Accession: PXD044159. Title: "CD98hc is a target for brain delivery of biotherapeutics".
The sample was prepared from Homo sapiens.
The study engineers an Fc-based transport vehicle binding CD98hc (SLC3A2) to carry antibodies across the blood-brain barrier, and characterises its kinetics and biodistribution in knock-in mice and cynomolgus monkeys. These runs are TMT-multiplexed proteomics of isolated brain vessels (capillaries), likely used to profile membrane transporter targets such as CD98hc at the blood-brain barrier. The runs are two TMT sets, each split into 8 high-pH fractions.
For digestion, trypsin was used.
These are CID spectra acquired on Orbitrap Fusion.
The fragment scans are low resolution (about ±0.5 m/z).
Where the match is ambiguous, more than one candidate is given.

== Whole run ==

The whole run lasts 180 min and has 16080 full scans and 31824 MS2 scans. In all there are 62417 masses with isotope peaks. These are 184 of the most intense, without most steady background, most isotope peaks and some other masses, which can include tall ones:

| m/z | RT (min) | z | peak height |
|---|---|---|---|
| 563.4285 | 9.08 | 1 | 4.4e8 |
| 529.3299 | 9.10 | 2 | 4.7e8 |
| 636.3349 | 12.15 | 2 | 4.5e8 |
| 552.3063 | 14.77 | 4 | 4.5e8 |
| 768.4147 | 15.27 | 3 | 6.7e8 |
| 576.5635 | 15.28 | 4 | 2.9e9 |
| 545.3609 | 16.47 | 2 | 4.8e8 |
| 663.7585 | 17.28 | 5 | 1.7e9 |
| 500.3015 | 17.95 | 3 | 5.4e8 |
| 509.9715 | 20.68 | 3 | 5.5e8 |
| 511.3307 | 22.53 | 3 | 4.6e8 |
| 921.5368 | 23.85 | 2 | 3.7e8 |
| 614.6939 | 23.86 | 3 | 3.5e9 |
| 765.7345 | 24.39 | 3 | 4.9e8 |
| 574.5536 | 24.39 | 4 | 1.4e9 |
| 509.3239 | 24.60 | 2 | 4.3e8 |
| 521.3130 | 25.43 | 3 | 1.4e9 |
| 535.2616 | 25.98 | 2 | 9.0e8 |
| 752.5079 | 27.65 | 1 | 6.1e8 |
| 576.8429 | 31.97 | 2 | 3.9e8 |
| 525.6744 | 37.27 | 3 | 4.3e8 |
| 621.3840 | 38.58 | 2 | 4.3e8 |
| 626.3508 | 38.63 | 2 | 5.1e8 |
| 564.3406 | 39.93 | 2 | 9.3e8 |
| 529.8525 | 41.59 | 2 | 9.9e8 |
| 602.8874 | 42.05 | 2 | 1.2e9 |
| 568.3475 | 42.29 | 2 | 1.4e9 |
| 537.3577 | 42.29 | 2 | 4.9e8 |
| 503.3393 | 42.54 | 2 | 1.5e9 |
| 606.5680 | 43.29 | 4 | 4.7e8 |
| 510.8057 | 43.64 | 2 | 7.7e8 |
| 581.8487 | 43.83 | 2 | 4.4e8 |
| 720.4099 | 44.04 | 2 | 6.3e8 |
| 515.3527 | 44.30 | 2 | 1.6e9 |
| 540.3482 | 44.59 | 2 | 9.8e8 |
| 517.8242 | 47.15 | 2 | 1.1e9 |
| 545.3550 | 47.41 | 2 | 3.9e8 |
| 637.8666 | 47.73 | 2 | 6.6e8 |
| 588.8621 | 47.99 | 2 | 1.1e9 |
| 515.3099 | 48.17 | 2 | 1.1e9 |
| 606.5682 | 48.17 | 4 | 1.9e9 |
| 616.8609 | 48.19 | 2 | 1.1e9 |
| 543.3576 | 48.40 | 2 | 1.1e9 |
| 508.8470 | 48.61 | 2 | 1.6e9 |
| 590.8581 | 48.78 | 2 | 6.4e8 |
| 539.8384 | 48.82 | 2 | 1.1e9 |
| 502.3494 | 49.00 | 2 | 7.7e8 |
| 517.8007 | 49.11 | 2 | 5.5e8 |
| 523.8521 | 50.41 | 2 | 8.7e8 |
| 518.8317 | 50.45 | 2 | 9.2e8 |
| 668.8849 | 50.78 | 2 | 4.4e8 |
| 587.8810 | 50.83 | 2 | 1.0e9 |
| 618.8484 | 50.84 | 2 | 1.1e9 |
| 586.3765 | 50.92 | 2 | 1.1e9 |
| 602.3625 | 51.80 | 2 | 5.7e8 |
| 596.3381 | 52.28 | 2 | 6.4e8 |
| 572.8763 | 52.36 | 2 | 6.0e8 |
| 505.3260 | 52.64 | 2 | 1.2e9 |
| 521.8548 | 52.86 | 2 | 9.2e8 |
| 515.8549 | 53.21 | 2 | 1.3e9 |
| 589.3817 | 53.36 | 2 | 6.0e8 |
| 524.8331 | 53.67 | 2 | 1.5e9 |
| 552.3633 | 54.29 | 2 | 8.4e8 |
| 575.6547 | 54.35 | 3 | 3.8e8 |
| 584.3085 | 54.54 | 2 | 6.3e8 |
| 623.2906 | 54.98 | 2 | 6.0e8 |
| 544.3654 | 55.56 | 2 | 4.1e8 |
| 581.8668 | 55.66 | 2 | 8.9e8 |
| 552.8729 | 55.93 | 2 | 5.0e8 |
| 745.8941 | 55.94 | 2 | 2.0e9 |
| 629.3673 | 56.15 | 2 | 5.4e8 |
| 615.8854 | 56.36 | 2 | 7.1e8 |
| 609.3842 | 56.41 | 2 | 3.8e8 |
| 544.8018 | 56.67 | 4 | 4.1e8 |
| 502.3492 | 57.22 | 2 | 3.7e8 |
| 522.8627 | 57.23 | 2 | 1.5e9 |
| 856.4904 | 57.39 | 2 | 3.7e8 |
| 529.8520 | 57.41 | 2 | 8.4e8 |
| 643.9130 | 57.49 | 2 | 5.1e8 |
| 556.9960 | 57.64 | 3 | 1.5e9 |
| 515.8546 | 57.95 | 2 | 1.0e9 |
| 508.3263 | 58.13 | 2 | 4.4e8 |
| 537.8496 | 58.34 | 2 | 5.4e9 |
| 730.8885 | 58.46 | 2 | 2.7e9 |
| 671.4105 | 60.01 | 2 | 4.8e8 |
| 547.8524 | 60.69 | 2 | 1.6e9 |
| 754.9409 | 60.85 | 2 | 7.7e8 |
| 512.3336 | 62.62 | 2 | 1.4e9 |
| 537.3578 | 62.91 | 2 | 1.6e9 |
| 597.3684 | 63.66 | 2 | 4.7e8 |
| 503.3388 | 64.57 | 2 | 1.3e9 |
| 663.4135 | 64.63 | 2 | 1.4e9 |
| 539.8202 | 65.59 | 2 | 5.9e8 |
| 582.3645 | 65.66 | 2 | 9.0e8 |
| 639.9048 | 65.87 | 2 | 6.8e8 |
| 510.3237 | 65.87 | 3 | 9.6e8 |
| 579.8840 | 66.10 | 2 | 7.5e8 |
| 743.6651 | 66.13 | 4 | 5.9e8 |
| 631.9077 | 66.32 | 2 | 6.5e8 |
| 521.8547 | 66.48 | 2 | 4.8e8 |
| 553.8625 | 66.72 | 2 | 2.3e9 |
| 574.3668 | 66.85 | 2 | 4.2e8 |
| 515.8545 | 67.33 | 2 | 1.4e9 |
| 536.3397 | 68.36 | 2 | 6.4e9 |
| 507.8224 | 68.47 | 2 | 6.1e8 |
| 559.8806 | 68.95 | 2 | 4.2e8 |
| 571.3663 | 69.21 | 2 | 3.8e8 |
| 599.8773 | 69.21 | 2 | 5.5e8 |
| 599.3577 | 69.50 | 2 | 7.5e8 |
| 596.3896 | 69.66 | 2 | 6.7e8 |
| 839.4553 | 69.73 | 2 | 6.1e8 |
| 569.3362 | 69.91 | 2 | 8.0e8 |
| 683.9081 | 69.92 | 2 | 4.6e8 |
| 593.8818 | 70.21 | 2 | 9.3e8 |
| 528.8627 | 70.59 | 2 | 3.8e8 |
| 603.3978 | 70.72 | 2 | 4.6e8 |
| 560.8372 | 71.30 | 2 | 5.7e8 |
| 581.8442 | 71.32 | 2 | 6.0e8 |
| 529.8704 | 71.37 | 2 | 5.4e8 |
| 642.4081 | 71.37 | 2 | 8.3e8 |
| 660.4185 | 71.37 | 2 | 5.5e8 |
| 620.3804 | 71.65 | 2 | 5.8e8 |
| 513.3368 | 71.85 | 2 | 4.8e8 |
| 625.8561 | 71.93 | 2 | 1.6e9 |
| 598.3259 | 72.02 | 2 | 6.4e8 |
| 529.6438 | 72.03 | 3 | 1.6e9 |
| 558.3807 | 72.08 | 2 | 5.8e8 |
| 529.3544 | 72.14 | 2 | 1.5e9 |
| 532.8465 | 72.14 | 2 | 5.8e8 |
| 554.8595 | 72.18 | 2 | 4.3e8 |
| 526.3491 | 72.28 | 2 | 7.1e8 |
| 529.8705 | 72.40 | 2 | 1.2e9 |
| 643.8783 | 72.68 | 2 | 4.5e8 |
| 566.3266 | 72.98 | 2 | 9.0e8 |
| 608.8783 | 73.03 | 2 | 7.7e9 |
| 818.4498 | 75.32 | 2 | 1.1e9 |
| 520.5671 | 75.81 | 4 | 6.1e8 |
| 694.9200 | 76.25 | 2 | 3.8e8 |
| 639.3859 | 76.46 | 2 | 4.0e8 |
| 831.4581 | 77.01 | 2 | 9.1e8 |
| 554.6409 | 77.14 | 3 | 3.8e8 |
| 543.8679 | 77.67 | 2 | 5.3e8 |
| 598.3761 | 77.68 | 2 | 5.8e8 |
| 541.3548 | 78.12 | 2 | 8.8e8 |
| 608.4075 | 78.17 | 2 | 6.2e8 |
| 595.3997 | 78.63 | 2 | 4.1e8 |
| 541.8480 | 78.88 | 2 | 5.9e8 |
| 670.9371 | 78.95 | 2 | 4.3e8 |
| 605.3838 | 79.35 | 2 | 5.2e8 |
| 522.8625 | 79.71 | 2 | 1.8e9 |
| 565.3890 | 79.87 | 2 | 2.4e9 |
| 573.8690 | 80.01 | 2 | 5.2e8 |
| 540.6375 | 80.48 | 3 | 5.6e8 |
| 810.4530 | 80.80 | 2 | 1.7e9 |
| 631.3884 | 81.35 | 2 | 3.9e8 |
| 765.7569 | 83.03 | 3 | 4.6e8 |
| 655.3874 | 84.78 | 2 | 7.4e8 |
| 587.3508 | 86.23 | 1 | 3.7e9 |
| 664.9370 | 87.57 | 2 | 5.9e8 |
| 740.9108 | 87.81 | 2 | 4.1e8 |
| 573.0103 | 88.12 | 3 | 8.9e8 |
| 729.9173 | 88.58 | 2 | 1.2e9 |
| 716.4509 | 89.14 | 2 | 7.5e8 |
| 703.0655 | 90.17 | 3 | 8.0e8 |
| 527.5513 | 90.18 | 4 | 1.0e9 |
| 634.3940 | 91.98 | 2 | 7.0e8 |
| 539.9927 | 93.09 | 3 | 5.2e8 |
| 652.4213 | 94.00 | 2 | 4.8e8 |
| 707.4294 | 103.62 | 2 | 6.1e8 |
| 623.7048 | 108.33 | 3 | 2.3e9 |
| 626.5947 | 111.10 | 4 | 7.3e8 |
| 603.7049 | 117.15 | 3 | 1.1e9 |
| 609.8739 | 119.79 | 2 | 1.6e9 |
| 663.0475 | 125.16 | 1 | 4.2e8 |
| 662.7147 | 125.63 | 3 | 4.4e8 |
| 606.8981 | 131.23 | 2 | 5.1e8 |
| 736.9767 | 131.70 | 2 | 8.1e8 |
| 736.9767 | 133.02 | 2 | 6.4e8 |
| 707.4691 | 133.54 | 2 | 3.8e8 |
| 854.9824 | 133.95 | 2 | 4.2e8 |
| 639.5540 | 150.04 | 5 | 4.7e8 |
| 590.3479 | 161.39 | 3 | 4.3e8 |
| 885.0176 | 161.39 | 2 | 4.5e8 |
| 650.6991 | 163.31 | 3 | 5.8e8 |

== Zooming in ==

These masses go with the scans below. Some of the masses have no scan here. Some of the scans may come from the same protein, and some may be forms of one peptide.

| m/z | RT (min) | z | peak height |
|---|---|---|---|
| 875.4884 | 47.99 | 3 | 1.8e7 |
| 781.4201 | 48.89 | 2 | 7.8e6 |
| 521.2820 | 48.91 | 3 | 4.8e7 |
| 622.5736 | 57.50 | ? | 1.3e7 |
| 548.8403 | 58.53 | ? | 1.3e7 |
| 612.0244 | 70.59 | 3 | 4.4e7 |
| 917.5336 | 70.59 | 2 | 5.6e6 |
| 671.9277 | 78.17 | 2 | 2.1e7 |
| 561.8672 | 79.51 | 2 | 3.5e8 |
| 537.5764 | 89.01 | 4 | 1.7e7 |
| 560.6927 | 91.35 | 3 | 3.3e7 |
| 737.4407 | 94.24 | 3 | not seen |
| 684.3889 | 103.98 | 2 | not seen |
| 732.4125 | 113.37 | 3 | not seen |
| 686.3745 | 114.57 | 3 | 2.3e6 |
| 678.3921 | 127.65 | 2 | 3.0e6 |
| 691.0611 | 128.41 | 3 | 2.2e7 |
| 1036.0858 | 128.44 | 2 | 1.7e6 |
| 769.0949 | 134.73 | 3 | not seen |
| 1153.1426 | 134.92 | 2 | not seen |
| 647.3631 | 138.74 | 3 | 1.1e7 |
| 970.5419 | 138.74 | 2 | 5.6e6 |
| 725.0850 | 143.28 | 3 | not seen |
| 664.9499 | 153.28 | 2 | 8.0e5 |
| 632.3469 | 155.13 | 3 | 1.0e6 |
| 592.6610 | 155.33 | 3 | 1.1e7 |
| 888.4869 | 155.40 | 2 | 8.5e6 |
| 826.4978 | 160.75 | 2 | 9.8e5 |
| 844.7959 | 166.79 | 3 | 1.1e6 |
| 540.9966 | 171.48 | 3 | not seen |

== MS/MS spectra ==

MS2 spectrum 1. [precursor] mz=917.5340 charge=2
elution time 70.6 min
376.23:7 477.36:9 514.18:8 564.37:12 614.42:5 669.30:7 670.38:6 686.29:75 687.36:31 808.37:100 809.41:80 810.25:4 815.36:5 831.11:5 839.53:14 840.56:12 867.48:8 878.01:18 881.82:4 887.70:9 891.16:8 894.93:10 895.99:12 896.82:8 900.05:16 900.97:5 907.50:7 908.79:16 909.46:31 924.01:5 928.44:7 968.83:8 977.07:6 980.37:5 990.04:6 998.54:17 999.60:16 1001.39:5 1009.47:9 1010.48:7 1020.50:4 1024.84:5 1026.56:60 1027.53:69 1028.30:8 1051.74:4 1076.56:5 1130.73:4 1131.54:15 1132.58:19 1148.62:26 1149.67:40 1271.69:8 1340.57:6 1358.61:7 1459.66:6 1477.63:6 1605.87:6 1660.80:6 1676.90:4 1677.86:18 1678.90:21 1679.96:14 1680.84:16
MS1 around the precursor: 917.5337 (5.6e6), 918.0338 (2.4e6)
Candidate: (tmt)-QRGDQLVPFSTK(tmt) (very high, 99%)
Fragment ions: 376.23 = y1, 477.36 = y2, 514.18 = b2, 564.37 = y3, 669.30 = b4-NH3, 686.29 = b4, 687.36 = b4 iso1, 808.37 = y5, 907.50 = y6, 908.79 = precursor-H2O++, 998.54 = a7, 1009.47 = b7-NH3, 1010.48 = b7-NH3 iso1, 1020.50 = y7, 1026.56 = b7, 1130.73 = y8-H2O, 1131.54 = y8-NH3, 1148.62 = y8, 1340.57 = b10-NH3

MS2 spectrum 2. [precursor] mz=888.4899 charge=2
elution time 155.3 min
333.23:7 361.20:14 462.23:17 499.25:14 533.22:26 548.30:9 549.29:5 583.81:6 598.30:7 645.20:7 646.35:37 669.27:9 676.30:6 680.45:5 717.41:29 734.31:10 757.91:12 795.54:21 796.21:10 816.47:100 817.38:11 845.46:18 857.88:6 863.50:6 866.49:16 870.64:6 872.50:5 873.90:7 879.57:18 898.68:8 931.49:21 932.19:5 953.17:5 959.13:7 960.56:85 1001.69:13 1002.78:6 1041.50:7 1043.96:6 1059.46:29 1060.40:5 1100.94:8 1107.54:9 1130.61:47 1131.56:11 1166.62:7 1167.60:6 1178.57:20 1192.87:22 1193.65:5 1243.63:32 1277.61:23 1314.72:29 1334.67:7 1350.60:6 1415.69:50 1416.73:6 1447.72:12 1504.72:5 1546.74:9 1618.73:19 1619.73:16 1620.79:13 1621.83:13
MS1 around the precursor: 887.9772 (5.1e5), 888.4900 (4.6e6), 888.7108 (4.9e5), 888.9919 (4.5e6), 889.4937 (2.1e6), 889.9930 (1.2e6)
Candidate: (tmt)-MTALAQDFAVGLGPR (very high, 99%)
Fragment ions: 333.23 = a1, 361.20 = b1, 462.23 = b2, 499.25 = y5, 533.22 = b3, 598.30 = y6, 646.35 = b4, 669.27 = y7, 717.41 = b5, 816.47 = y8, 817.38 = y8 iso1, 845.46 = b6, 879.57 = precursor-H2O++, 931.49 = y9, 960.56 = b7, 1041.50 = y10-H2O, 1059.46 = y10, 1060.40 = y10 iso1, 1107.54 = b8, 1130.61 = y11, 1131.56 = y11 iso1, 1178.57 = b9, 1243.63 = y12, 1277.61 = b10, 1314.72 = y13, 1334.67 = b11, 1415.69 = y14, 1416.73 = y14 iso1, 1447.72 = b12, 1504.72 = b13

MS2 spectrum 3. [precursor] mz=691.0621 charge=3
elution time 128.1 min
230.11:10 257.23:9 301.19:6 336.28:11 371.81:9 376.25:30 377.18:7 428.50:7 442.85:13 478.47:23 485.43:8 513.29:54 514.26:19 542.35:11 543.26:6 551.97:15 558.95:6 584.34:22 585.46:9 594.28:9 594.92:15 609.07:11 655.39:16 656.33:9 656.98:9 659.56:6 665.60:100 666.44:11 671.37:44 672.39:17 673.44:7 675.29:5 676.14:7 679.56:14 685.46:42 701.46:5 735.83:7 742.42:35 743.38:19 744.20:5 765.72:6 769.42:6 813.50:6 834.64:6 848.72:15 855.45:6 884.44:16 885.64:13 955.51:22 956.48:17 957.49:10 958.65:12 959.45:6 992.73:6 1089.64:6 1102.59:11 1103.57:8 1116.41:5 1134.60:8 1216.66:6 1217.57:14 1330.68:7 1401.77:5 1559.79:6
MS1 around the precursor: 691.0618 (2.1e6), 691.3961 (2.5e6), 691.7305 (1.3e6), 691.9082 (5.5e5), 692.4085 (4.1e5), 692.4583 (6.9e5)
Candidate: (tmt)-AQIINDAFNLASAHK(tmt) (very high, 99%)
Fragment ions: 257.23 = y2++, 301.19 = b1, 336.28 = y4++, 371.81 = y5++, 376.25 = y1, 377.18 = y1 iso1, 442.85 = b6++, 478.47 = b7++, 485.43 = y7++, 513.29 = y2, 514.26 = y2 iso1, 542.35 = b3, 551.97 = b8++, 558.95 = y8++, 584.34 = y3, 585.46 = y3 iso1, 594.28 = y9++, 609.07 = b9++, 655.39 = b4, 656.33 = b4 iso1, 665.60 = b10++, 671.37 = y4, 672.39 = y4 iso1, 685.46 = precursor-H2O+++, 742.42 = y5, 743.38 = y5 iso1, 765.72 = y12++, 769.42 = b5, 848.72 = b14++, 855.45 = y6, 884.44 = b6, 955.51 = b7, 1102.59 = b8, 1103.57 = b8 iso1, 1216.66 = b9

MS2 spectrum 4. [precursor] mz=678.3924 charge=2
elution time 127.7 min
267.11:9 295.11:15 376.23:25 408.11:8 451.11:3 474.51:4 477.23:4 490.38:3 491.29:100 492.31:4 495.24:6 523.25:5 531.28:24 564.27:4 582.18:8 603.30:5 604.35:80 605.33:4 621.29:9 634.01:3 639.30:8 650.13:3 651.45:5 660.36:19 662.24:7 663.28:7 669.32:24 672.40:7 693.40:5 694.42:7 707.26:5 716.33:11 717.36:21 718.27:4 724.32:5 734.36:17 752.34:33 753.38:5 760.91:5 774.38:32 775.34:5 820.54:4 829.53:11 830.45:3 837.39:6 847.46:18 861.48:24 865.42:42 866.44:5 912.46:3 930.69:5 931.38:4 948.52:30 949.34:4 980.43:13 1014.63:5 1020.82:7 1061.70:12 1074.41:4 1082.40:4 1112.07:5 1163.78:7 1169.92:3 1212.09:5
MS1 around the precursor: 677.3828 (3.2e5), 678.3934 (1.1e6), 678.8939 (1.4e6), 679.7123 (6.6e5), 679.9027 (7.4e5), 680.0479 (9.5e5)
Candidate: FFLSSGLIDK(tmt) (very high, 99%)
Fragment ions: 267.11 = a2, 295.11 = b2, 376.23 = y1, 408.11 = b3, 477.23 = b4-H2O, 491.29 = y2, 492.31 = y2 iso1, 495.24 = b4, 531.28 = y8++, 564.27 = b5-H2O, 582.18 = b5, 604.35 = y3, 605.33 = y3 iso1, 621.29 = b6-H2O, 639.30 = b6, 669.32 = precursor-H2O++, 717.36 = y4, 718.27 = y4 iso1, 724.32 = a7, 734.36 = b7-H2O, 752.34 = b7, 753.38 = b7 iso1, 774.38 = y5, 775.34 = y5 iso1, 847.46 = b8-H2O, 861.48 = y6, 865.42 = b8, 866.44 = b8 iso1, 948.52 = y7, 949.34 = y7 iso1, 980.43 = b9, 1061.70 = y8

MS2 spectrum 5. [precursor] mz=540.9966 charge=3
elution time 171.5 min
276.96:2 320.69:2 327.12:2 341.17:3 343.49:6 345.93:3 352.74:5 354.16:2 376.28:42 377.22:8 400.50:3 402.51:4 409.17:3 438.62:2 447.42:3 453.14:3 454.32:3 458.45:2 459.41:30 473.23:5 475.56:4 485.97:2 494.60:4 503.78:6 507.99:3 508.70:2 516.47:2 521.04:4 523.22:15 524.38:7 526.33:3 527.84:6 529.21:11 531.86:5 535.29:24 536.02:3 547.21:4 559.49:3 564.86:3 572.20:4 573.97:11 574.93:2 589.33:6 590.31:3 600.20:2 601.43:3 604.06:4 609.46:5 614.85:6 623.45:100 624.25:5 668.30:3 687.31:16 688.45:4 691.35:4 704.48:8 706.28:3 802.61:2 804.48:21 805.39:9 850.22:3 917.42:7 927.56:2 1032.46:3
Candidate: (tmt)-GFLSGLLDNVK(tmt) (very high, 99%)
Fragment ions: 376.28 = y1, 377.22 = y1 iso1, 459.41 = b7++, 535.29 = precursor-H2O+++, 547.21 = b3, 573.97 = b9++, 589.33 = y3, 623.45 = b10++, 687.31 = y4-NH3, 688.45 = y4-NH3 iso1, 691.35 = b5, 704.48 = y4, 804.48 = b6, 805.39 = b6 iso1, 1032.46 = b8

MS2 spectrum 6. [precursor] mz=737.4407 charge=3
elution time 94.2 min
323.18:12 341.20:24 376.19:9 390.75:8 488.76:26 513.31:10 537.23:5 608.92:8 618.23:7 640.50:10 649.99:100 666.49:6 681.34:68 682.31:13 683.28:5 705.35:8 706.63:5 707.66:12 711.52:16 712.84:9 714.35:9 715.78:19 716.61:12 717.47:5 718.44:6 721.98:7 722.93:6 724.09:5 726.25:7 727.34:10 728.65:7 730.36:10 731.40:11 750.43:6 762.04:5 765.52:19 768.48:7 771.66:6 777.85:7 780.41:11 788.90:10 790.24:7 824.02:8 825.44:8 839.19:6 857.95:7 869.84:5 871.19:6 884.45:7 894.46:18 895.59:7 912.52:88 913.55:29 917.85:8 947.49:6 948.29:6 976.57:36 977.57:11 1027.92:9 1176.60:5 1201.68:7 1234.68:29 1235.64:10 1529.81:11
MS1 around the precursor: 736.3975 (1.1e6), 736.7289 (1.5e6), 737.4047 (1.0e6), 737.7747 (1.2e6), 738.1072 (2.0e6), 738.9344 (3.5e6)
Candidate: (tmt)-SPLLAGGSPPQPVVPAHK(tmt) (very high, 99%)
Fragment ions: 341.20 = y4++, 376.19 = y1, 390.75 = y5++, 488.76 = y7++, 513.31 = y2, 608.92 = b11-H2O++, 640.50 = b4, 649.99 = y10++, 666.49 = b12++, 681.34 = y4, 682.31 = y4 iso1, 711.52 = b5, 712.84 = y12-H2O++, 715.78 = b13++, 721.98 = y12++, 731.40 = precursor-H2O+++, 765.52 = b14++, 768.48 = b6, 780.41 = y5, 825.44 = b7, 894.46 = b8-H2O, 895.59 = b8-H2O iso1, 912.52 = b8, 913.55 = b8 iso1, 947.49 = y17++, 976.57 = y7, 977.57 = y7 iso1, 1201.68 = y9, 1234.68 = b11, 1235.64 = b11 iso1, 1529.81 = b14

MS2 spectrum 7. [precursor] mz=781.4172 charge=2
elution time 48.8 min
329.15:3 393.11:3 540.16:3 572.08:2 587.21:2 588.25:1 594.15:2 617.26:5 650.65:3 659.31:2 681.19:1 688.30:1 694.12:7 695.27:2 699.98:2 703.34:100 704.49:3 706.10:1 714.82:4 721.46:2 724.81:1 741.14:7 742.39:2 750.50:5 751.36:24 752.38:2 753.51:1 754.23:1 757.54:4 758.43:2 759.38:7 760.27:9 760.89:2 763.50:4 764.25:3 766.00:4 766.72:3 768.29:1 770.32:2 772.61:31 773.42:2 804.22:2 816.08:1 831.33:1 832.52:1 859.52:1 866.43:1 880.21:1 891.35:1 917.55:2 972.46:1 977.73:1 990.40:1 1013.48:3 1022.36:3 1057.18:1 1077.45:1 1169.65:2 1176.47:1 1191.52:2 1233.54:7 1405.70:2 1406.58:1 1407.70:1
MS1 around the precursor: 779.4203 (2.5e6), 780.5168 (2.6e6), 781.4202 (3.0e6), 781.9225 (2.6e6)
Candidate: (tmt)-YFYTSVSRPGR (very high, 99%)
Fragment ions: 329.15 = y3, 393.11 = b1, 540.16 = b2, 617.26 = b8++, 703.34 = b3, 704.49 = b3 iso1, 772.61 = precursor-H2O++, 804.22 = b4, 1022.36 = y9, 1169.65 = y10, 1233.54 = b8

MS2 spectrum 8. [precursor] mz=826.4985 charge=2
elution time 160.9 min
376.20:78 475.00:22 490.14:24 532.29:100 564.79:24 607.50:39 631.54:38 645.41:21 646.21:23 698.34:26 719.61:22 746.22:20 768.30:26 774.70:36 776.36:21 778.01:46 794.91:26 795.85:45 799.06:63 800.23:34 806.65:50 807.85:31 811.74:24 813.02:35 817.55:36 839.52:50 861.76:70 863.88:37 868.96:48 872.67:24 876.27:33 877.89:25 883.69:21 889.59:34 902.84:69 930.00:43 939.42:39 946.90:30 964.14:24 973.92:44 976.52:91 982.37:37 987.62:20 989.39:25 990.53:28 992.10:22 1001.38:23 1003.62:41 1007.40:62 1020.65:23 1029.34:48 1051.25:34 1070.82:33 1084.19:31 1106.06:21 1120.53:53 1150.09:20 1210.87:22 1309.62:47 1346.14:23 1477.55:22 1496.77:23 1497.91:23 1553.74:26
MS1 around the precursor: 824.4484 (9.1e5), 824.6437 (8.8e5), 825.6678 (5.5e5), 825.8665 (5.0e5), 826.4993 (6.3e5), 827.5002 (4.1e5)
Candidate: (tmt)-IFGESIMIGVK(tmt) (very high, 99%)
Fragment ions: 376.20 = y1, 490.14 = b2, 532.29 = y3, 645.41 = y4, 776.36 = y5, 817.55 = precursor-H2O++, 889.59 = y6, 976.52 = y7, 989.39 = b7-H2O, 1007.40 = b7, 1120.53 = b8, 1309.62 = y10

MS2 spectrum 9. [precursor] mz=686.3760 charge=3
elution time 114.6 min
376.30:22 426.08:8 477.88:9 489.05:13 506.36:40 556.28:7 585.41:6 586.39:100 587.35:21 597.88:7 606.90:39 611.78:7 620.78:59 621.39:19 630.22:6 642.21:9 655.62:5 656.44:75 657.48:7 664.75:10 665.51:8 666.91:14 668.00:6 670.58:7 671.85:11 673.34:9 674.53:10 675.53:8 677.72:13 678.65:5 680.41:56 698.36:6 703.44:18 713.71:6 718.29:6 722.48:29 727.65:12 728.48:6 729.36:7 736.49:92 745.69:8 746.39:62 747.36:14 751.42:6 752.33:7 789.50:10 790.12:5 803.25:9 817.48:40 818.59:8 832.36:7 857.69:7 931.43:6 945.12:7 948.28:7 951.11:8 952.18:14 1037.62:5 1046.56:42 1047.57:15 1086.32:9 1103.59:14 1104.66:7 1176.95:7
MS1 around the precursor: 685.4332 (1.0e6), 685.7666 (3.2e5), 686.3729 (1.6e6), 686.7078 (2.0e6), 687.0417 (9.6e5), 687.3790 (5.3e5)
Candidate: (tmt)-LVNFPMDGHAC(cam)PLK(tmt) (very high, 99%)
Fragment ions: 376.30 = y1, 477.88 = y6++, 506.36 = y7++, 556.28 = b3, 586.39 = y3, 587.35 = y3 iso1, 611.78 = b9-H2O++, 620.78 = b9++, 656.44 = b10++, 677.72 = y10++, 680.41 = precursor-H2O+++, 703.44 = b4, 736.49 = b11++, 746.39 = y4, 747.36 = y4 iso1, 751.42 = y11++, 817.48 = y5, 818.59 = y5 iso1, 931.43 = b6, 1046.56 = b7, 1047.57 = b7 iso1, 1103.59 = b8, 1104.66 = b8 iso1

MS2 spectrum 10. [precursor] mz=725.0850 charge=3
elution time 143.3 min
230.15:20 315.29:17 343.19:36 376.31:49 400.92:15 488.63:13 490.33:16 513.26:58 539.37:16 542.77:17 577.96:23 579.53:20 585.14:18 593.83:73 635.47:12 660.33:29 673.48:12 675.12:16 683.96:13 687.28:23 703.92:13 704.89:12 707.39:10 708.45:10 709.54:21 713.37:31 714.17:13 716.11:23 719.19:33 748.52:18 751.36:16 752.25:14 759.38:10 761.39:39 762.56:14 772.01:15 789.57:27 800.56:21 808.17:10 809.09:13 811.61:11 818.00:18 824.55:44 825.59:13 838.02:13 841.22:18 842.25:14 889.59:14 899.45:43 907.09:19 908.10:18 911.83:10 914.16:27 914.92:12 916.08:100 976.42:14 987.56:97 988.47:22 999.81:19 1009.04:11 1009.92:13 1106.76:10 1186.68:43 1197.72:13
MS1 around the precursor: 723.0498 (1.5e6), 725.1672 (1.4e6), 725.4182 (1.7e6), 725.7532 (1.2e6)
Candidate: (tmt)-LPVADVYPLSQTFHK(tmt) (very high, 99%)
Fragment ions: 315.29 = a1, 343.19 = b1, 376.31 = y1, 513.26 = y2, 539.37 = b3, 542.77 = b8++, 593.83 = y8++, 660.33 = y3, 707.39 = b5-H2O or b11++, 719.19 = precursor-H2O+++, 748.52 = b12-H2O++, 761.39 = y4, 762.56 = y4 iso1, 818.00 = y12++, 824.55 = b6, 825.59 = b6 iso1, 889.59 = y5, 899.45 = b14++, 916.08 = y14++, 976.42 = y6, 987.56 = b7, 988.47 = b7 iso1, 1186.68 = y8, 1197.72 = b9

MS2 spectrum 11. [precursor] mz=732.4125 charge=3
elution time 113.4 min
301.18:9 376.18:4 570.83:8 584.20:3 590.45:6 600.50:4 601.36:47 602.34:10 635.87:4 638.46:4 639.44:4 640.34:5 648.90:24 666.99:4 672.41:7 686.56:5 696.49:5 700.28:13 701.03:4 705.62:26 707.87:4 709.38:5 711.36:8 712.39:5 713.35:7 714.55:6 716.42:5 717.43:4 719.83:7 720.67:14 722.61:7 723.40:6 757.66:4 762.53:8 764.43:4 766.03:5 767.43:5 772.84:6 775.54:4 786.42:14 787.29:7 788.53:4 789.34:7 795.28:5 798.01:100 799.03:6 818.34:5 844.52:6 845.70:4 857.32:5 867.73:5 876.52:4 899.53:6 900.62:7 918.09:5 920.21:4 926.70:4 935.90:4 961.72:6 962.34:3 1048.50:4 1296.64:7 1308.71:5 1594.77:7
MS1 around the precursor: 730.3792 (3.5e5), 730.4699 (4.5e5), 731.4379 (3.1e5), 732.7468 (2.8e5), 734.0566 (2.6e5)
Candidate: (tmt)-SLQFGYNTGVINAPQK(tmt) (very high, 99%)
Fragment ions: 301.18 = y3++, 376.18 = y1, 601.36 = y3, 602.34 = y3 iso1, 635.87 = y10++, 648.90 = b10++, 672.41 = y4, 705.62 = b11++, 786.42 = y5, 787.29 = y5 iso1, 798.01 = b13++, 899.53 = y6, 1296.64 = b10, 1594.77 = b13

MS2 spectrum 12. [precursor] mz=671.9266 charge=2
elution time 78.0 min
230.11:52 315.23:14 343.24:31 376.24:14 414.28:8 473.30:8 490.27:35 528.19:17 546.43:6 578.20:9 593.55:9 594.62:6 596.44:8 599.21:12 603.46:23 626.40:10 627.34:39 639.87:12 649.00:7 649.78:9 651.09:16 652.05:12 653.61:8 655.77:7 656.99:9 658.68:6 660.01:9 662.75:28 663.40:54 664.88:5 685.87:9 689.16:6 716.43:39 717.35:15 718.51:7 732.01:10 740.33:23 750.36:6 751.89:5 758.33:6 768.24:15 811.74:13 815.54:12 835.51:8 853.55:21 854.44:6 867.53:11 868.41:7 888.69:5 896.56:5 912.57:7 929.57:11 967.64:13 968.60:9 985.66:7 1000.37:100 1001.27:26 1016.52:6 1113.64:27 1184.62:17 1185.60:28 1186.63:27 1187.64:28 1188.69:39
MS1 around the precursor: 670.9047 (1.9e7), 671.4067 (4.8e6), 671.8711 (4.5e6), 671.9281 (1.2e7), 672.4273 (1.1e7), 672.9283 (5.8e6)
Candidate: (tmt)-PSNVLINK(tmt) (very high, 99%)
Fragment ions: 376.24 = y1, 414.28 = b2, 473.30 = y2-NH3, 490.27 = y2, 528.19 = b3, 603.46 = y3, 627.34 = b4, 662.75 = precursor-H2O++, 716.43 = y4, 717.35 = y4 iso1, 740.33 = b5, 815.54 = y5, 835.51 = b6-H2O, 853.55 = b6, 854.44 = b6 iso1, 912.57 = y6-NH3, 929.57 = y6, 967.64 = b7, 968.60 = b7 iso1, 1016.52 = y7

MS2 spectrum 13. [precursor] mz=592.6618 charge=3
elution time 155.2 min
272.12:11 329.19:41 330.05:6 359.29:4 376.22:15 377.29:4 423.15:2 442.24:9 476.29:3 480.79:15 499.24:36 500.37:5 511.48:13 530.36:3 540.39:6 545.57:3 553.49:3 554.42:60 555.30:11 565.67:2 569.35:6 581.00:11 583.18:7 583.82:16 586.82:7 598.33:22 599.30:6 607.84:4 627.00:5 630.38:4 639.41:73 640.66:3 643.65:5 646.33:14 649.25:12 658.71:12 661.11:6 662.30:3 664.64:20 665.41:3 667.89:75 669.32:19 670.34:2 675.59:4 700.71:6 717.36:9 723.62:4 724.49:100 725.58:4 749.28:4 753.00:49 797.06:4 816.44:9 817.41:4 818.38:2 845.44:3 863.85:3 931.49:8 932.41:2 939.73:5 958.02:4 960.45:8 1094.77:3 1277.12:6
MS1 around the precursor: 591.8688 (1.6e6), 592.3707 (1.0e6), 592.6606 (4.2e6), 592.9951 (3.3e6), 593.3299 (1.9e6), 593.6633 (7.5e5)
The same neutral mass as scan 2, at another charge and at about the same time. The peaks in common include scan 2's b5, b6, b7, y5, y6, y7, y8 and y9.
Candidate: (tmt)-MTALAQDFAVGLGPR (very high, 99%)
Fragment ions: 272.12 = y2, 329.19 = y3, 442.24 = y4, 480.79 = b7++, 499.24 = y5, 500.37 = y5 iso1, 530.36 = y10++, 554.42 = b8++, 565.67 = y11++, 581.00 = b9-H2O++, 598.33 = y6, 599.30 = y6 iso1, 630.38 = b10-H2O++, 639.41 = b10++, 646.33 = b4, 649.25 = y13-NH3++ or y13-H2O++, 658.71 = b11-H2O++, 667.89 = b11++, 669.32 = y7, 670.34 = y7 iso1, 717.36 = b5, 724.49 = b12++, 753.00 = b13++, 816.44 = y8, 845.44 = b6, 931.49 = y9, 932.41 = y9 iso1, 960.45 = b7

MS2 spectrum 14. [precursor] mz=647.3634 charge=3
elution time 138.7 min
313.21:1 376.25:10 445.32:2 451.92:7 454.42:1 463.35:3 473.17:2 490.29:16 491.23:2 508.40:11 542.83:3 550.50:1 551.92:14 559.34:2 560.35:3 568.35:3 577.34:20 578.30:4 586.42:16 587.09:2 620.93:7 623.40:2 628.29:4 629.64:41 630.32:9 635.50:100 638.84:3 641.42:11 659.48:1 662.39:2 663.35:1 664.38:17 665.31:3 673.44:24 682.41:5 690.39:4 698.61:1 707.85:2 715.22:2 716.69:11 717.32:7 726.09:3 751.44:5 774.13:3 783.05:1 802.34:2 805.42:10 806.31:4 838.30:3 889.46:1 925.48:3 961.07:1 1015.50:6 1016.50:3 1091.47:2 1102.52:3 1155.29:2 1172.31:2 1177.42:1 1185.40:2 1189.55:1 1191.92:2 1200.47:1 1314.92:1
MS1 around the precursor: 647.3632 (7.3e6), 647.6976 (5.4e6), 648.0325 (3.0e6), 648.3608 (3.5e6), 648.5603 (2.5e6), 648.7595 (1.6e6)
Candidate: (tmt)-SLLFDPLSSSSSNK(tmt) (very high, 99%)
Fragment ions: 376.25 = y1, 463.35 = y7++, 490.29 = y2, 491.23 = y2 iso1, 508.40 = b7++, 542.83 = b8-H2O++, 551.92 = b8++, 560.35 = y3-NH3, 568.35 = y9++, 577.34 = y3, 578.30 = y3 iso1, 586.42 = b9-H2O++, 629.64 = b10-H2O++, 638.84 = b10++, 641.42 = precursor-H2O+++, 664.38 = y4, 665.31 = y4 iso1, 673.44 = b11-H2O++, 682.41 = b11++, 690.39 = b4, 726.09 = b12++, 751.44 = y5, 805.42 = b5, 806.31 = b5 iso1, 838.30 = y6, 925.48 = y7, 1015.50 = b7, 1016.50 = b7 iso1, 1102.52 = b8

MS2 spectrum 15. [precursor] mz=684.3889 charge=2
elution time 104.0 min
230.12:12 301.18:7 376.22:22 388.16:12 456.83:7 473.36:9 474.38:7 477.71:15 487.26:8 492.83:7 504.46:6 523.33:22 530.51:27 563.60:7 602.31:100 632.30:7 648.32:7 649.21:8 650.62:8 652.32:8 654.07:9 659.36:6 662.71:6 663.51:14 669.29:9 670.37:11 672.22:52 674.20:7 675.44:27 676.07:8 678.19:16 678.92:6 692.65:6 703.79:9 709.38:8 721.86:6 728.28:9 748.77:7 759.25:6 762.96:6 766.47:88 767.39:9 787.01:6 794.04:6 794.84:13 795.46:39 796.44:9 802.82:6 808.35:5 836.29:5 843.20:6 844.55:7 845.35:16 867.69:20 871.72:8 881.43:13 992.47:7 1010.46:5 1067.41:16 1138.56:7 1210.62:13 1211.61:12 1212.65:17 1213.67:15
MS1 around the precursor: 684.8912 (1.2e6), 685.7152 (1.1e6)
Candidate: (tmt)-ASVDGWFK(tmt) (very high, 99%)
Fragment ions: 301.18 = b1, 376.22 = y1, 388.16 = b2, 487.26 = b3, 523.33 = y2, 602.31 = b4, 659.36 = b5, 675.44 = precursor-H2O++, 709.38 = y3, 766.47 = y4, 767.39 = y4 iso1, 845.35 = b6, 881.43 = y5, 992.47 = b7, 1067.41 = y7

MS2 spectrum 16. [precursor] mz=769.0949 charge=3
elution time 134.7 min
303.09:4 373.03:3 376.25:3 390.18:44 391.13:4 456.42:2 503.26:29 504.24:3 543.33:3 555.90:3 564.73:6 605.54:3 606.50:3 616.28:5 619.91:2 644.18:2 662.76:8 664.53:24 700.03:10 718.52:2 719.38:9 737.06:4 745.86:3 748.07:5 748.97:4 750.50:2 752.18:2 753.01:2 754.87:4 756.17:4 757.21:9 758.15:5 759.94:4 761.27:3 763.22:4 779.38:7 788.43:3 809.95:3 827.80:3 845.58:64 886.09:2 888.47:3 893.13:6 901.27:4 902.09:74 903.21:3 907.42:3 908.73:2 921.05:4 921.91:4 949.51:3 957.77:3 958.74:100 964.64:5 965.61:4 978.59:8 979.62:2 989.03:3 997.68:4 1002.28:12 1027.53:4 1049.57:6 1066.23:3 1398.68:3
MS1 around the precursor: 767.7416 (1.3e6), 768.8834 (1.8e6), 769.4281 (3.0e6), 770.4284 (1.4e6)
Candidate: (tmt)-VTITGSPAATQAAQYLISQR (very high, 99%)
Fragment ions: 303.09 = y2, 390.18 = y3, 391.13 = y3 iso1, 503.26 = y4, 504.24 = y4 iso1, 543.33 = b3, 616.28 = y5, 664.53 = b12++, 700.03 = b13++, 779.38 = y6, 788.43 = b6, 845.58 = b15++, 902.09 = b16++, 907.42 = y7, 949.51 = b17-H2O++, 958.74 = b17++, 978.59 = y8, 979.62 = y8 iso1, 989.03 = y19++, 1002.28 = b18++, 1027.53 = b9, 1049.57 = y9, 1066.23 = b19++, 1398.68 = b13

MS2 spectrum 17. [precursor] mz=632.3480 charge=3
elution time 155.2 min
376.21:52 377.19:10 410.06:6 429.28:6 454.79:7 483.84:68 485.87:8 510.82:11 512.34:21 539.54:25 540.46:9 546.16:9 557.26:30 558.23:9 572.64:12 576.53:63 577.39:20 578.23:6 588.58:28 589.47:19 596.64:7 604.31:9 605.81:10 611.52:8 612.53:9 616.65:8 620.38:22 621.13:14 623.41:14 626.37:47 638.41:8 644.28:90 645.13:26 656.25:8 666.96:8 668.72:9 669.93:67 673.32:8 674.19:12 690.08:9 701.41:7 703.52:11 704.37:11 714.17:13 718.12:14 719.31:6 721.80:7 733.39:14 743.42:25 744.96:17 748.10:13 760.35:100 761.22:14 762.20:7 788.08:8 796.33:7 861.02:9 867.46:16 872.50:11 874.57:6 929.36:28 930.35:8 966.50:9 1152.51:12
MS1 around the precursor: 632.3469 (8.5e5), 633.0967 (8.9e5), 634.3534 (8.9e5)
Candidate: (tmt)-FVPMYVGEVSPTALR (very high, 99%)
Fragment ions: 483.84 = b6++, 512.34 = b7++, 557.26 = y5, 558.23 = y5 iso1, 576.53 = b8++, 644.28 = y6, 645.13 = y6 iso1, 669.93 = b10++, 701.41 = y13-H2O++, 704.37 = b4, 743.42 = y7, 760.35 = y14++, 861.02 = b14++, 867.46 = b5, 872.50 = y8, 929.36 = y9, 930.35 = y9 iso1, 966.50 = b6, 1152.51 = b8

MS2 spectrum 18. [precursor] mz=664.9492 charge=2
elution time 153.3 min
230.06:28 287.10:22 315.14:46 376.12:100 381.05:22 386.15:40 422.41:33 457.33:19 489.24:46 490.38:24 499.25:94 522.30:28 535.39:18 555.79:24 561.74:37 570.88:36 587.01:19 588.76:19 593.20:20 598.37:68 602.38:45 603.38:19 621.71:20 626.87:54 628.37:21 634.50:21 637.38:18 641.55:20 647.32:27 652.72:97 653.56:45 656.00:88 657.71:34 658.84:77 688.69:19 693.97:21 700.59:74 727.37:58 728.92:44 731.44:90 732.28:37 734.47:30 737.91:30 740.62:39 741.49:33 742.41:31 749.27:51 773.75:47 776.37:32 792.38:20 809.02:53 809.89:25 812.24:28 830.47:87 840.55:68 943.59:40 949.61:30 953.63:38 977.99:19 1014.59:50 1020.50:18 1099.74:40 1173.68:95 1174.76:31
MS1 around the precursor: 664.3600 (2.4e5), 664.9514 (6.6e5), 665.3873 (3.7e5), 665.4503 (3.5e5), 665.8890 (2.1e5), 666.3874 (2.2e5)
Candidate: (tmt)-RLVELLK(tmt) (high, 90%)
Fragment ions: 376.12 = y1, 386.15 = b1, 489.24 = y2, 499.25 = b2, 598.37 = b3, 602.38 = y3, 603.38 = y3 iso1, 656.00 = precursor-H2O++, 727.37 = b4, 731.44 = y4, 732.28 = y4 iso1, 830.47 = y5, 840.55 = b5, 943.59 = y6, 953.63 = b6

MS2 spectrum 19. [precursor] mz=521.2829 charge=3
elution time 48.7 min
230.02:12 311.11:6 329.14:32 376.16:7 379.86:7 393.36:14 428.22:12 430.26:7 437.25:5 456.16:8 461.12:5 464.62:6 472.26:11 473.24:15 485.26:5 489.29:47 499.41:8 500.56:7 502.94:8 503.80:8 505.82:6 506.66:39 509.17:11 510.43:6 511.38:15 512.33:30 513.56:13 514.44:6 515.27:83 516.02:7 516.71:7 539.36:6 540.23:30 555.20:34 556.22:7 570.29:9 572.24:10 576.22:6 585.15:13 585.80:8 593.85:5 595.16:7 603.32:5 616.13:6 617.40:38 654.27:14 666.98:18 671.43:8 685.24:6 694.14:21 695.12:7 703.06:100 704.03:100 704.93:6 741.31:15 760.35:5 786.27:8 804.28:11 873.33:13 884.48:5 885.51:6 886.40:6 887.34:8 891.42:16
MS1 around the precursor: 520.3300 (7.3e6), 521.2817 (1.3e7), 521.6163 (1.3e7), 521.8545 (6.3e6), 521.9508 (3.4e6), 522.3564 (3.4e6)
Same neutral mass as scan 7, at another charge and at about the same time. Recurring here: that scan's b2, b4, b8++ and y3.
Candidate: (tmt)-YFYTSVSRPGR (very high, 99%)
Fragment ions: 311.11 = y3-H2O, 329.14 = y3, 379.86 = y7++, 430.26 = y8++, 485.26 = y4, 515.27 = precursor-H2O+++, 539.36 = b7++, 540.23 = b2, 572.24 = y5, 585.15 = y10++, 617.40 = b8++, 671.43 = y6, 741.31 = y7-NH3, 786.27 = b4-H2O, 804.28 = b4, 891.42 = b5

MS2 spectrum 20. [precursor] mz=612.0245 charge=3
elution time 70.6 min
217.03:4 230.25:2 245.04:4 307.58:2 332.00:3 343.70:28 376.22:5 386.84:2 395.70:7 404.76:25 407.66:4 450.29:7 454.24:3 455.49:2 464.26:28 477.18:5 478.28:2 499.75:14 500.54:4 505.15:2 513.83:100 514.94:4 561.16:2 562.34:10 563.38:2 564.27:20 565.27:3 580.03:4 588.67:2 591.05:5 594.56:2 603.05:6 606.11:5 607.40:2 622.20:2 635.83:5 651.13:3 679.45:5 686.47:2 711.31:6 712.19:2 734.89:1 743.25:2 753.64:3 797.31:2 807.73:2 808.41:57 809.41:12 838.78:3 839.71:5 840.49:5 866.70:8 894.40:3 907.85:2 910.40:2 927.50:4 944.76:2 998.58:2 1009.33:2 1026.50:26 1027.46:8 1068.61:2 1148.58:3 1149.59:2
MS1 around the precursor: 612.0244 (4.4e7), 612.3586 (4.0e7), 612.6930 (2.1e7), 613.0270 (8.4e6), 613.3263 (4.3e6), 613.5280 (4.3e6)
The same neutral mass as scan 1, at another charge and at about the same time. Recurring here: that scan's b7, y1, y2, y3, y5 and y8.
Candidate: (tmt)-QRGDQLVPFSTK(tmt) (very high, 99%)
Fragment ions: 343.70 = b4++, 376.22 = y1, 404.76 = y5++, 407.66 = b5++, 454.24 = y6++, 464.26 = b6++, 477.18 = y2, 478.28 = y2 iso1, 513.83 = b7++, 562.34 = b8++, 564.27 = y3, 565.27 = y3 iso1, 635.83 = b9++, 679.45 = b10++, 711.31 = y4, 712.19 = y4 iso1, 808.41 = y5, 809.41 = y5 iso1, 910.40 = b6-NH3, 927.50 = b6, 1026.50 = b7, 1027.46 = b7 iso1, 1148.58 = y8, 1149.59 = y8 iso1

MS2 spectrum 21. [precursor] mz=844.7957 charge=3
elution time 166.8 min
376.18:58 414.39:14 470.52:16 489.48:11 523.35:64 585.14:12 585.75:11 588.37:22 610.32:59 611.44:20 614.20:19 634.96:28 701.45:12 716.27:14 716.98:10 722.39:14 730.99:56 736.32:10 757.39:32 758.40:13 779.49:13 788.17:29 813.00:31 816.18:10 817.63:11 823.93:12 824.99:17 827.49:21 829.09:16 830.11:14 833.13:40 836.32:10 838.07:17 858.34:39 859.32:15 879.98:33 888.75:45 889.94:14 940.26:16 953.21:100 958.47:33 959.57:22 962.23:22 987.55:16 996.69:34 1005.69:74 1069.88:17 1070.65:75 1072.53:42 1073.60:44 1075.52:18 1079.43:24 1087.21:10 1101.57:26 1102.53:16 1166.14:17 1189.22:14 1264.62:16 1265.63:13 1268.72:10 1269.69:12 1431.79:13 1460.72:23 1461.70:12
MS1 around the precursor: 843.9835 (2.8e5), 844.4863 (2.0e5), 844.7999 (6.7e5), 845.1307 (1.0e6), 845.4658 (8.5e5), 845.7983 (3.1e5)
Candidate: (tmt)-TSAVLGSINPVYNETFSFK(tmt) (very high, 99%)
Fragment ions: 376.18 = y1, 523.35 = y2, 585.14 = b10++, 588.37 = b4, 610.32 = y3, 611.44 = y3 iso1, 634.96 = b11++, 701.45 = b5, 716.27 = b12++, 730.99 = y10++, 757.39 = y4, 788.17 = y11++, 827.49 = b7-H2O, 829.09 = b14-H2O++, 838.07 = b14++, 858.34 = y5, 859.32 = y5 iso1, 888.75 = b15++, 953.21 = b16-H2O++, 958.47 = b8, 959.57 = b8 iso1, 962.23 = b16++, 987.55 = y6, 996.69 = b17-H2O++, 1005.69 = b17++, 1072.53 = b9, 1101.57 = y7, 1102.53 = y7 iso1, 1264.62 = y8, 1265.63 = y8 iso1, 1268.72 = b11, 1431.79 = b12, 1460.72 = y10, 1461.70 = y10 iso1

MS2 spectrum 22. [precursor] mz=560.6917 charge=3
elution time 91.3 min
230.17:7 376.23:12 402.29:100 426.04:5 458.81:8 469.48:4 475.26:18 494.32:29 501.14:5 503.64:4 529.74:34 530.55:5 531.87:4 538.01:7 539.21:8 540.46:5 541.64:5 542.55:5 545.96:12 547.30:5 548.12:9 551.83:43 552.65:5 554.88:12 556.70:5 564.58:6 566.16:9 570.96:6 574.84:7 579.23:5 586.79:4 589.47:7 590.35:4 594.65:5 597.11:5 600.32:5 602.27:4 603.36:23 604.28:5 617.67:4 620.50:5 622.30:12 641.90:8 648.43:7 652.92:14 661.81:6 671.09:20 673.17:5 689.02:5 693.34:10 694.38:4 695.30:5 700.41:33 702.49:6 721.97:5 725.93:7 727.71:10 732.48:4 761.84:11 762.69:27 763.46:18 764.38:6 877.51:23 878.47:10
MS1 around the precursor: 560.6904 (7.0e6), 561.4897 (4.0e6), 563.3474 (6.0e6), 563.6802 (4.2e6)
Candidate: (tmt)-K(tmt)TDIAAFVK(tmt) (very high, 99%)
Fragment ions: 376.23 = y1, 402.29 = b3++, 458.81 = b4++, 475.26 = y2, 494.32 = b5++, 529.74 = b6++, 547.30 = y8++, 554.88 = precursor-H2O+++, 603.36 = b7++, 622.30 = y3, 652.92 = b8++, 693.34 = y4, 694.38 = y4 iso1, 877.51 = y6, 878.47 = y6 iso1

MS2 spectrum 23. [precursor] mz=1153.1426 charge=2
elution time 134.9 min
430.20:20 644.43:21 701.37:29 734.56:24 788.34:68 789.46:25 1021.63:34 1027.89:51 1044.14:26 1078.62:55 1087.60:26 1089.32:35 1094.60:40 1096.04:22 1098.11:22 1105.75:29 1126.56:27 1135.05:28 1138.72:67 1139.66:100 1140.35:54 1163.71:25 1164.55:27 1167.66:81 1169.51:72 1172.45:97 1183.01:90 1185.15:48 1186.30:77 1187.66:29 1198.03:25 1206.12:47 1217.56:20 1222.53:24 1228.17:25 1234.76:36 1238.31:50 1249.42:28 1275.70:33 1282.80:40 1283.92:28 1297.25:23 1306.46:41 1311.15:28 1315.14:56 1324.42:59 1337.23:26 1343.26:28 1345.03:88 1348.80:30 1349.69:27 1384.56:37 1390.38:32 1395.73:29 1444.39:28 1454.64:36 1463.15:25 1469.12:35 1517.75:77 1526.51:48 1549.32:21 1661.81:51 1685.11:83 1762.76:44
Candidate: (tmt)-VTITGSPAATQAAQYLISQR (high, 90%)
Fragment ions: 430.20 = b2, 644.43 = b4, 701.37 = b5, 788.34 = b6, 789.46 = b6 iso1, 1517.75 = y14, 1661.81 = y16, 1762.76 = y17

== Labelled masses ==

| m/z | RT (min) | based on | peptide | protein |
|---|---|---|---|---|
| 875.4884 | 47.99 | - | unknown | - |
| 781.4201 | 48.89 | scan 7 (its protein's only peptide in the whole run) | (tmt)-YFYTSVSRPGR | HLA-B (rests on one peptide) |
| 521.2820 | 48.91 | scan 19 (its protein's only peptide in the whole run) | (tmt)-YFYTSVSRPGR | HLA-B (rests on one peptide) |
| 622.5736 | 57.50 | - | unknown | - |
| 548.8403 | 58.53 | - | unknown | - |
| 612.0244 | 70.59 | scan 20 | (tmt)-QRGDQLVPFSTK(tmt) | TMEM43 |
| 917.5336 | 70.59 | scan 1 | (tmt)-QRGDQLVPFSTK(tmt) | TMEM43 |
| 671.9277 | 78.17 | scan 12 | (tmt)-PSNVLINK(tmt) | MAP2K3 |
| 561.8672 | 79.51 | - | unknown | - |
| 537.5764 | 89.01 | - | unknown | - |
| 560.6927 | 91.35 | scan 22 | (tmt)-K(tmt)TDIAAFVK(tmt) | MAP2K3 |
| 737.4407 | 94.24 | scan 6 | (tmt)-SPLLAGGSPPQPVVPAHK(tmt) | NUP35 |
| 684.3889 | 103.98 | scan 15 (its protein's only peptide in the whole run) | (tmt)-ASVDGWFK(tmt) | PRKCB (rests on one peptide) |
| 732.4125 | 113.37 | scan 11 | (tmt)-SLQFGYNTGVINAPQK(tmt) | SLC2A1 |
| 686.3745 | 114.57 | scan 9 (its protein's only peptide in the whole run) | (tmt)-LVNFPMDGHAC(cam)PLK(tmt) | GABRA6 (rests on one peptide) |
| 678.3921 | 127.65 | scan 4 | FFLSSGLIDK(tmt) | TMEM43 |
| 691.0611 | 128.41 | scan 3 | (tmt)-AQIINDAFNLASAHK(tmt) | ANPEP |
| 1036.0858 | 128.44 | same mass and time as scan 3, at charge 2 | (tmt)-AQIINDAFNLASAHK(tmt) | ANPEP |
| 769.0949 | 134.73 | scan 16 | (tmt)-VTITGSPAATQAAQYLISQR | NOVA2 |
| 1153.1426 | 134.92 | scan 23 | (tmt)-VTITGSPAATQAAQYLISQR | NOVA2 |
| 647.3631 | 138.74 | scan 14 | (tmt)-SLLFDPLSSSSSNK(tmt) | ANPEP |
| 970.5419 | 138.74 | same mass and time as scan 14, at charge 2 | (tmt)-SLLFDPLSSSSSNK(tmt) | ANPEP |
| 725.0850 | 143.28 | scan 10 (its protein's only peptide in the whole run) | (tmt)-LPVADVYPLSQTFHK(tmt) | ABCA6 (rests on one peptide) |
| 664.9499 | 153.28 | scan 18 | (tmt)-RLVELLK(tmt) | WASHC4 (or a close relative) |
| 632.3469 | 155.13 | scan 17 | (tmt)-FVPMYVGEVSPTALR | SLC2A1 |
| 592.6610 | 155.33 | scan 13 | (tmt)-MTALAQDFAVGLGPR | CPT1A |
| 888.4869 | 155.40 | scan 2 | (tmt)-MTALAQDFAVGLGPR | CPT1A |
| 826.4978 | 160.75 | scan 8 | (tmt)-IFGESIMIGVK(tmt) | NUP35 |
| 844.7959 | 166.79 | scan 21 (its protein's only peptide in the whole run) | (tmt)-TSAVLGSINPVYNETFSFK(tmt) | SYT15B (or a close relative) (rests on one peptide) |
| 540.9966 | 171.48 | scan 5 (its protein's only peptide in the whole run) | (tmt)-GFLSGLLDNVK(tmt) | TIMM44 (rests on one peptide) |

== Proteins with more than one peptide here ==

- Scans 1, 4 and 20: 2 peptides of Transmembrane protein 43 (TMEM43, Q9BTV4). These scans cover residues 190-199 and 267-278 of its 400 residues.
- Scans 3 and 14: 2 peptides of Aminopeptidase N (ANPEP, P15144). These scans cover residues 366-379 and 659-673 of its 967 residues.
- Scans 6 and 8: 2 peptides of Nucleoporin NUP35 (NUP35, Q8NFH5). These scans cover residues 66-83 and 231-241 of its 326 residues.
- Scans 11 and 17: 2 peptides of Solute carrier family 2, facilitated glucose transporter member 1 (SLC2A1, P11166). These scans cover residues 23-38 and 139-153 of its 492 residues.
- Scans 12 and 22: 2 peptides of Dual specificity mitogen-activated protein kinase kinase 3 (MAP2K3, P46734). These scans cover residues 193-200 and 332-340 of its 347 residues.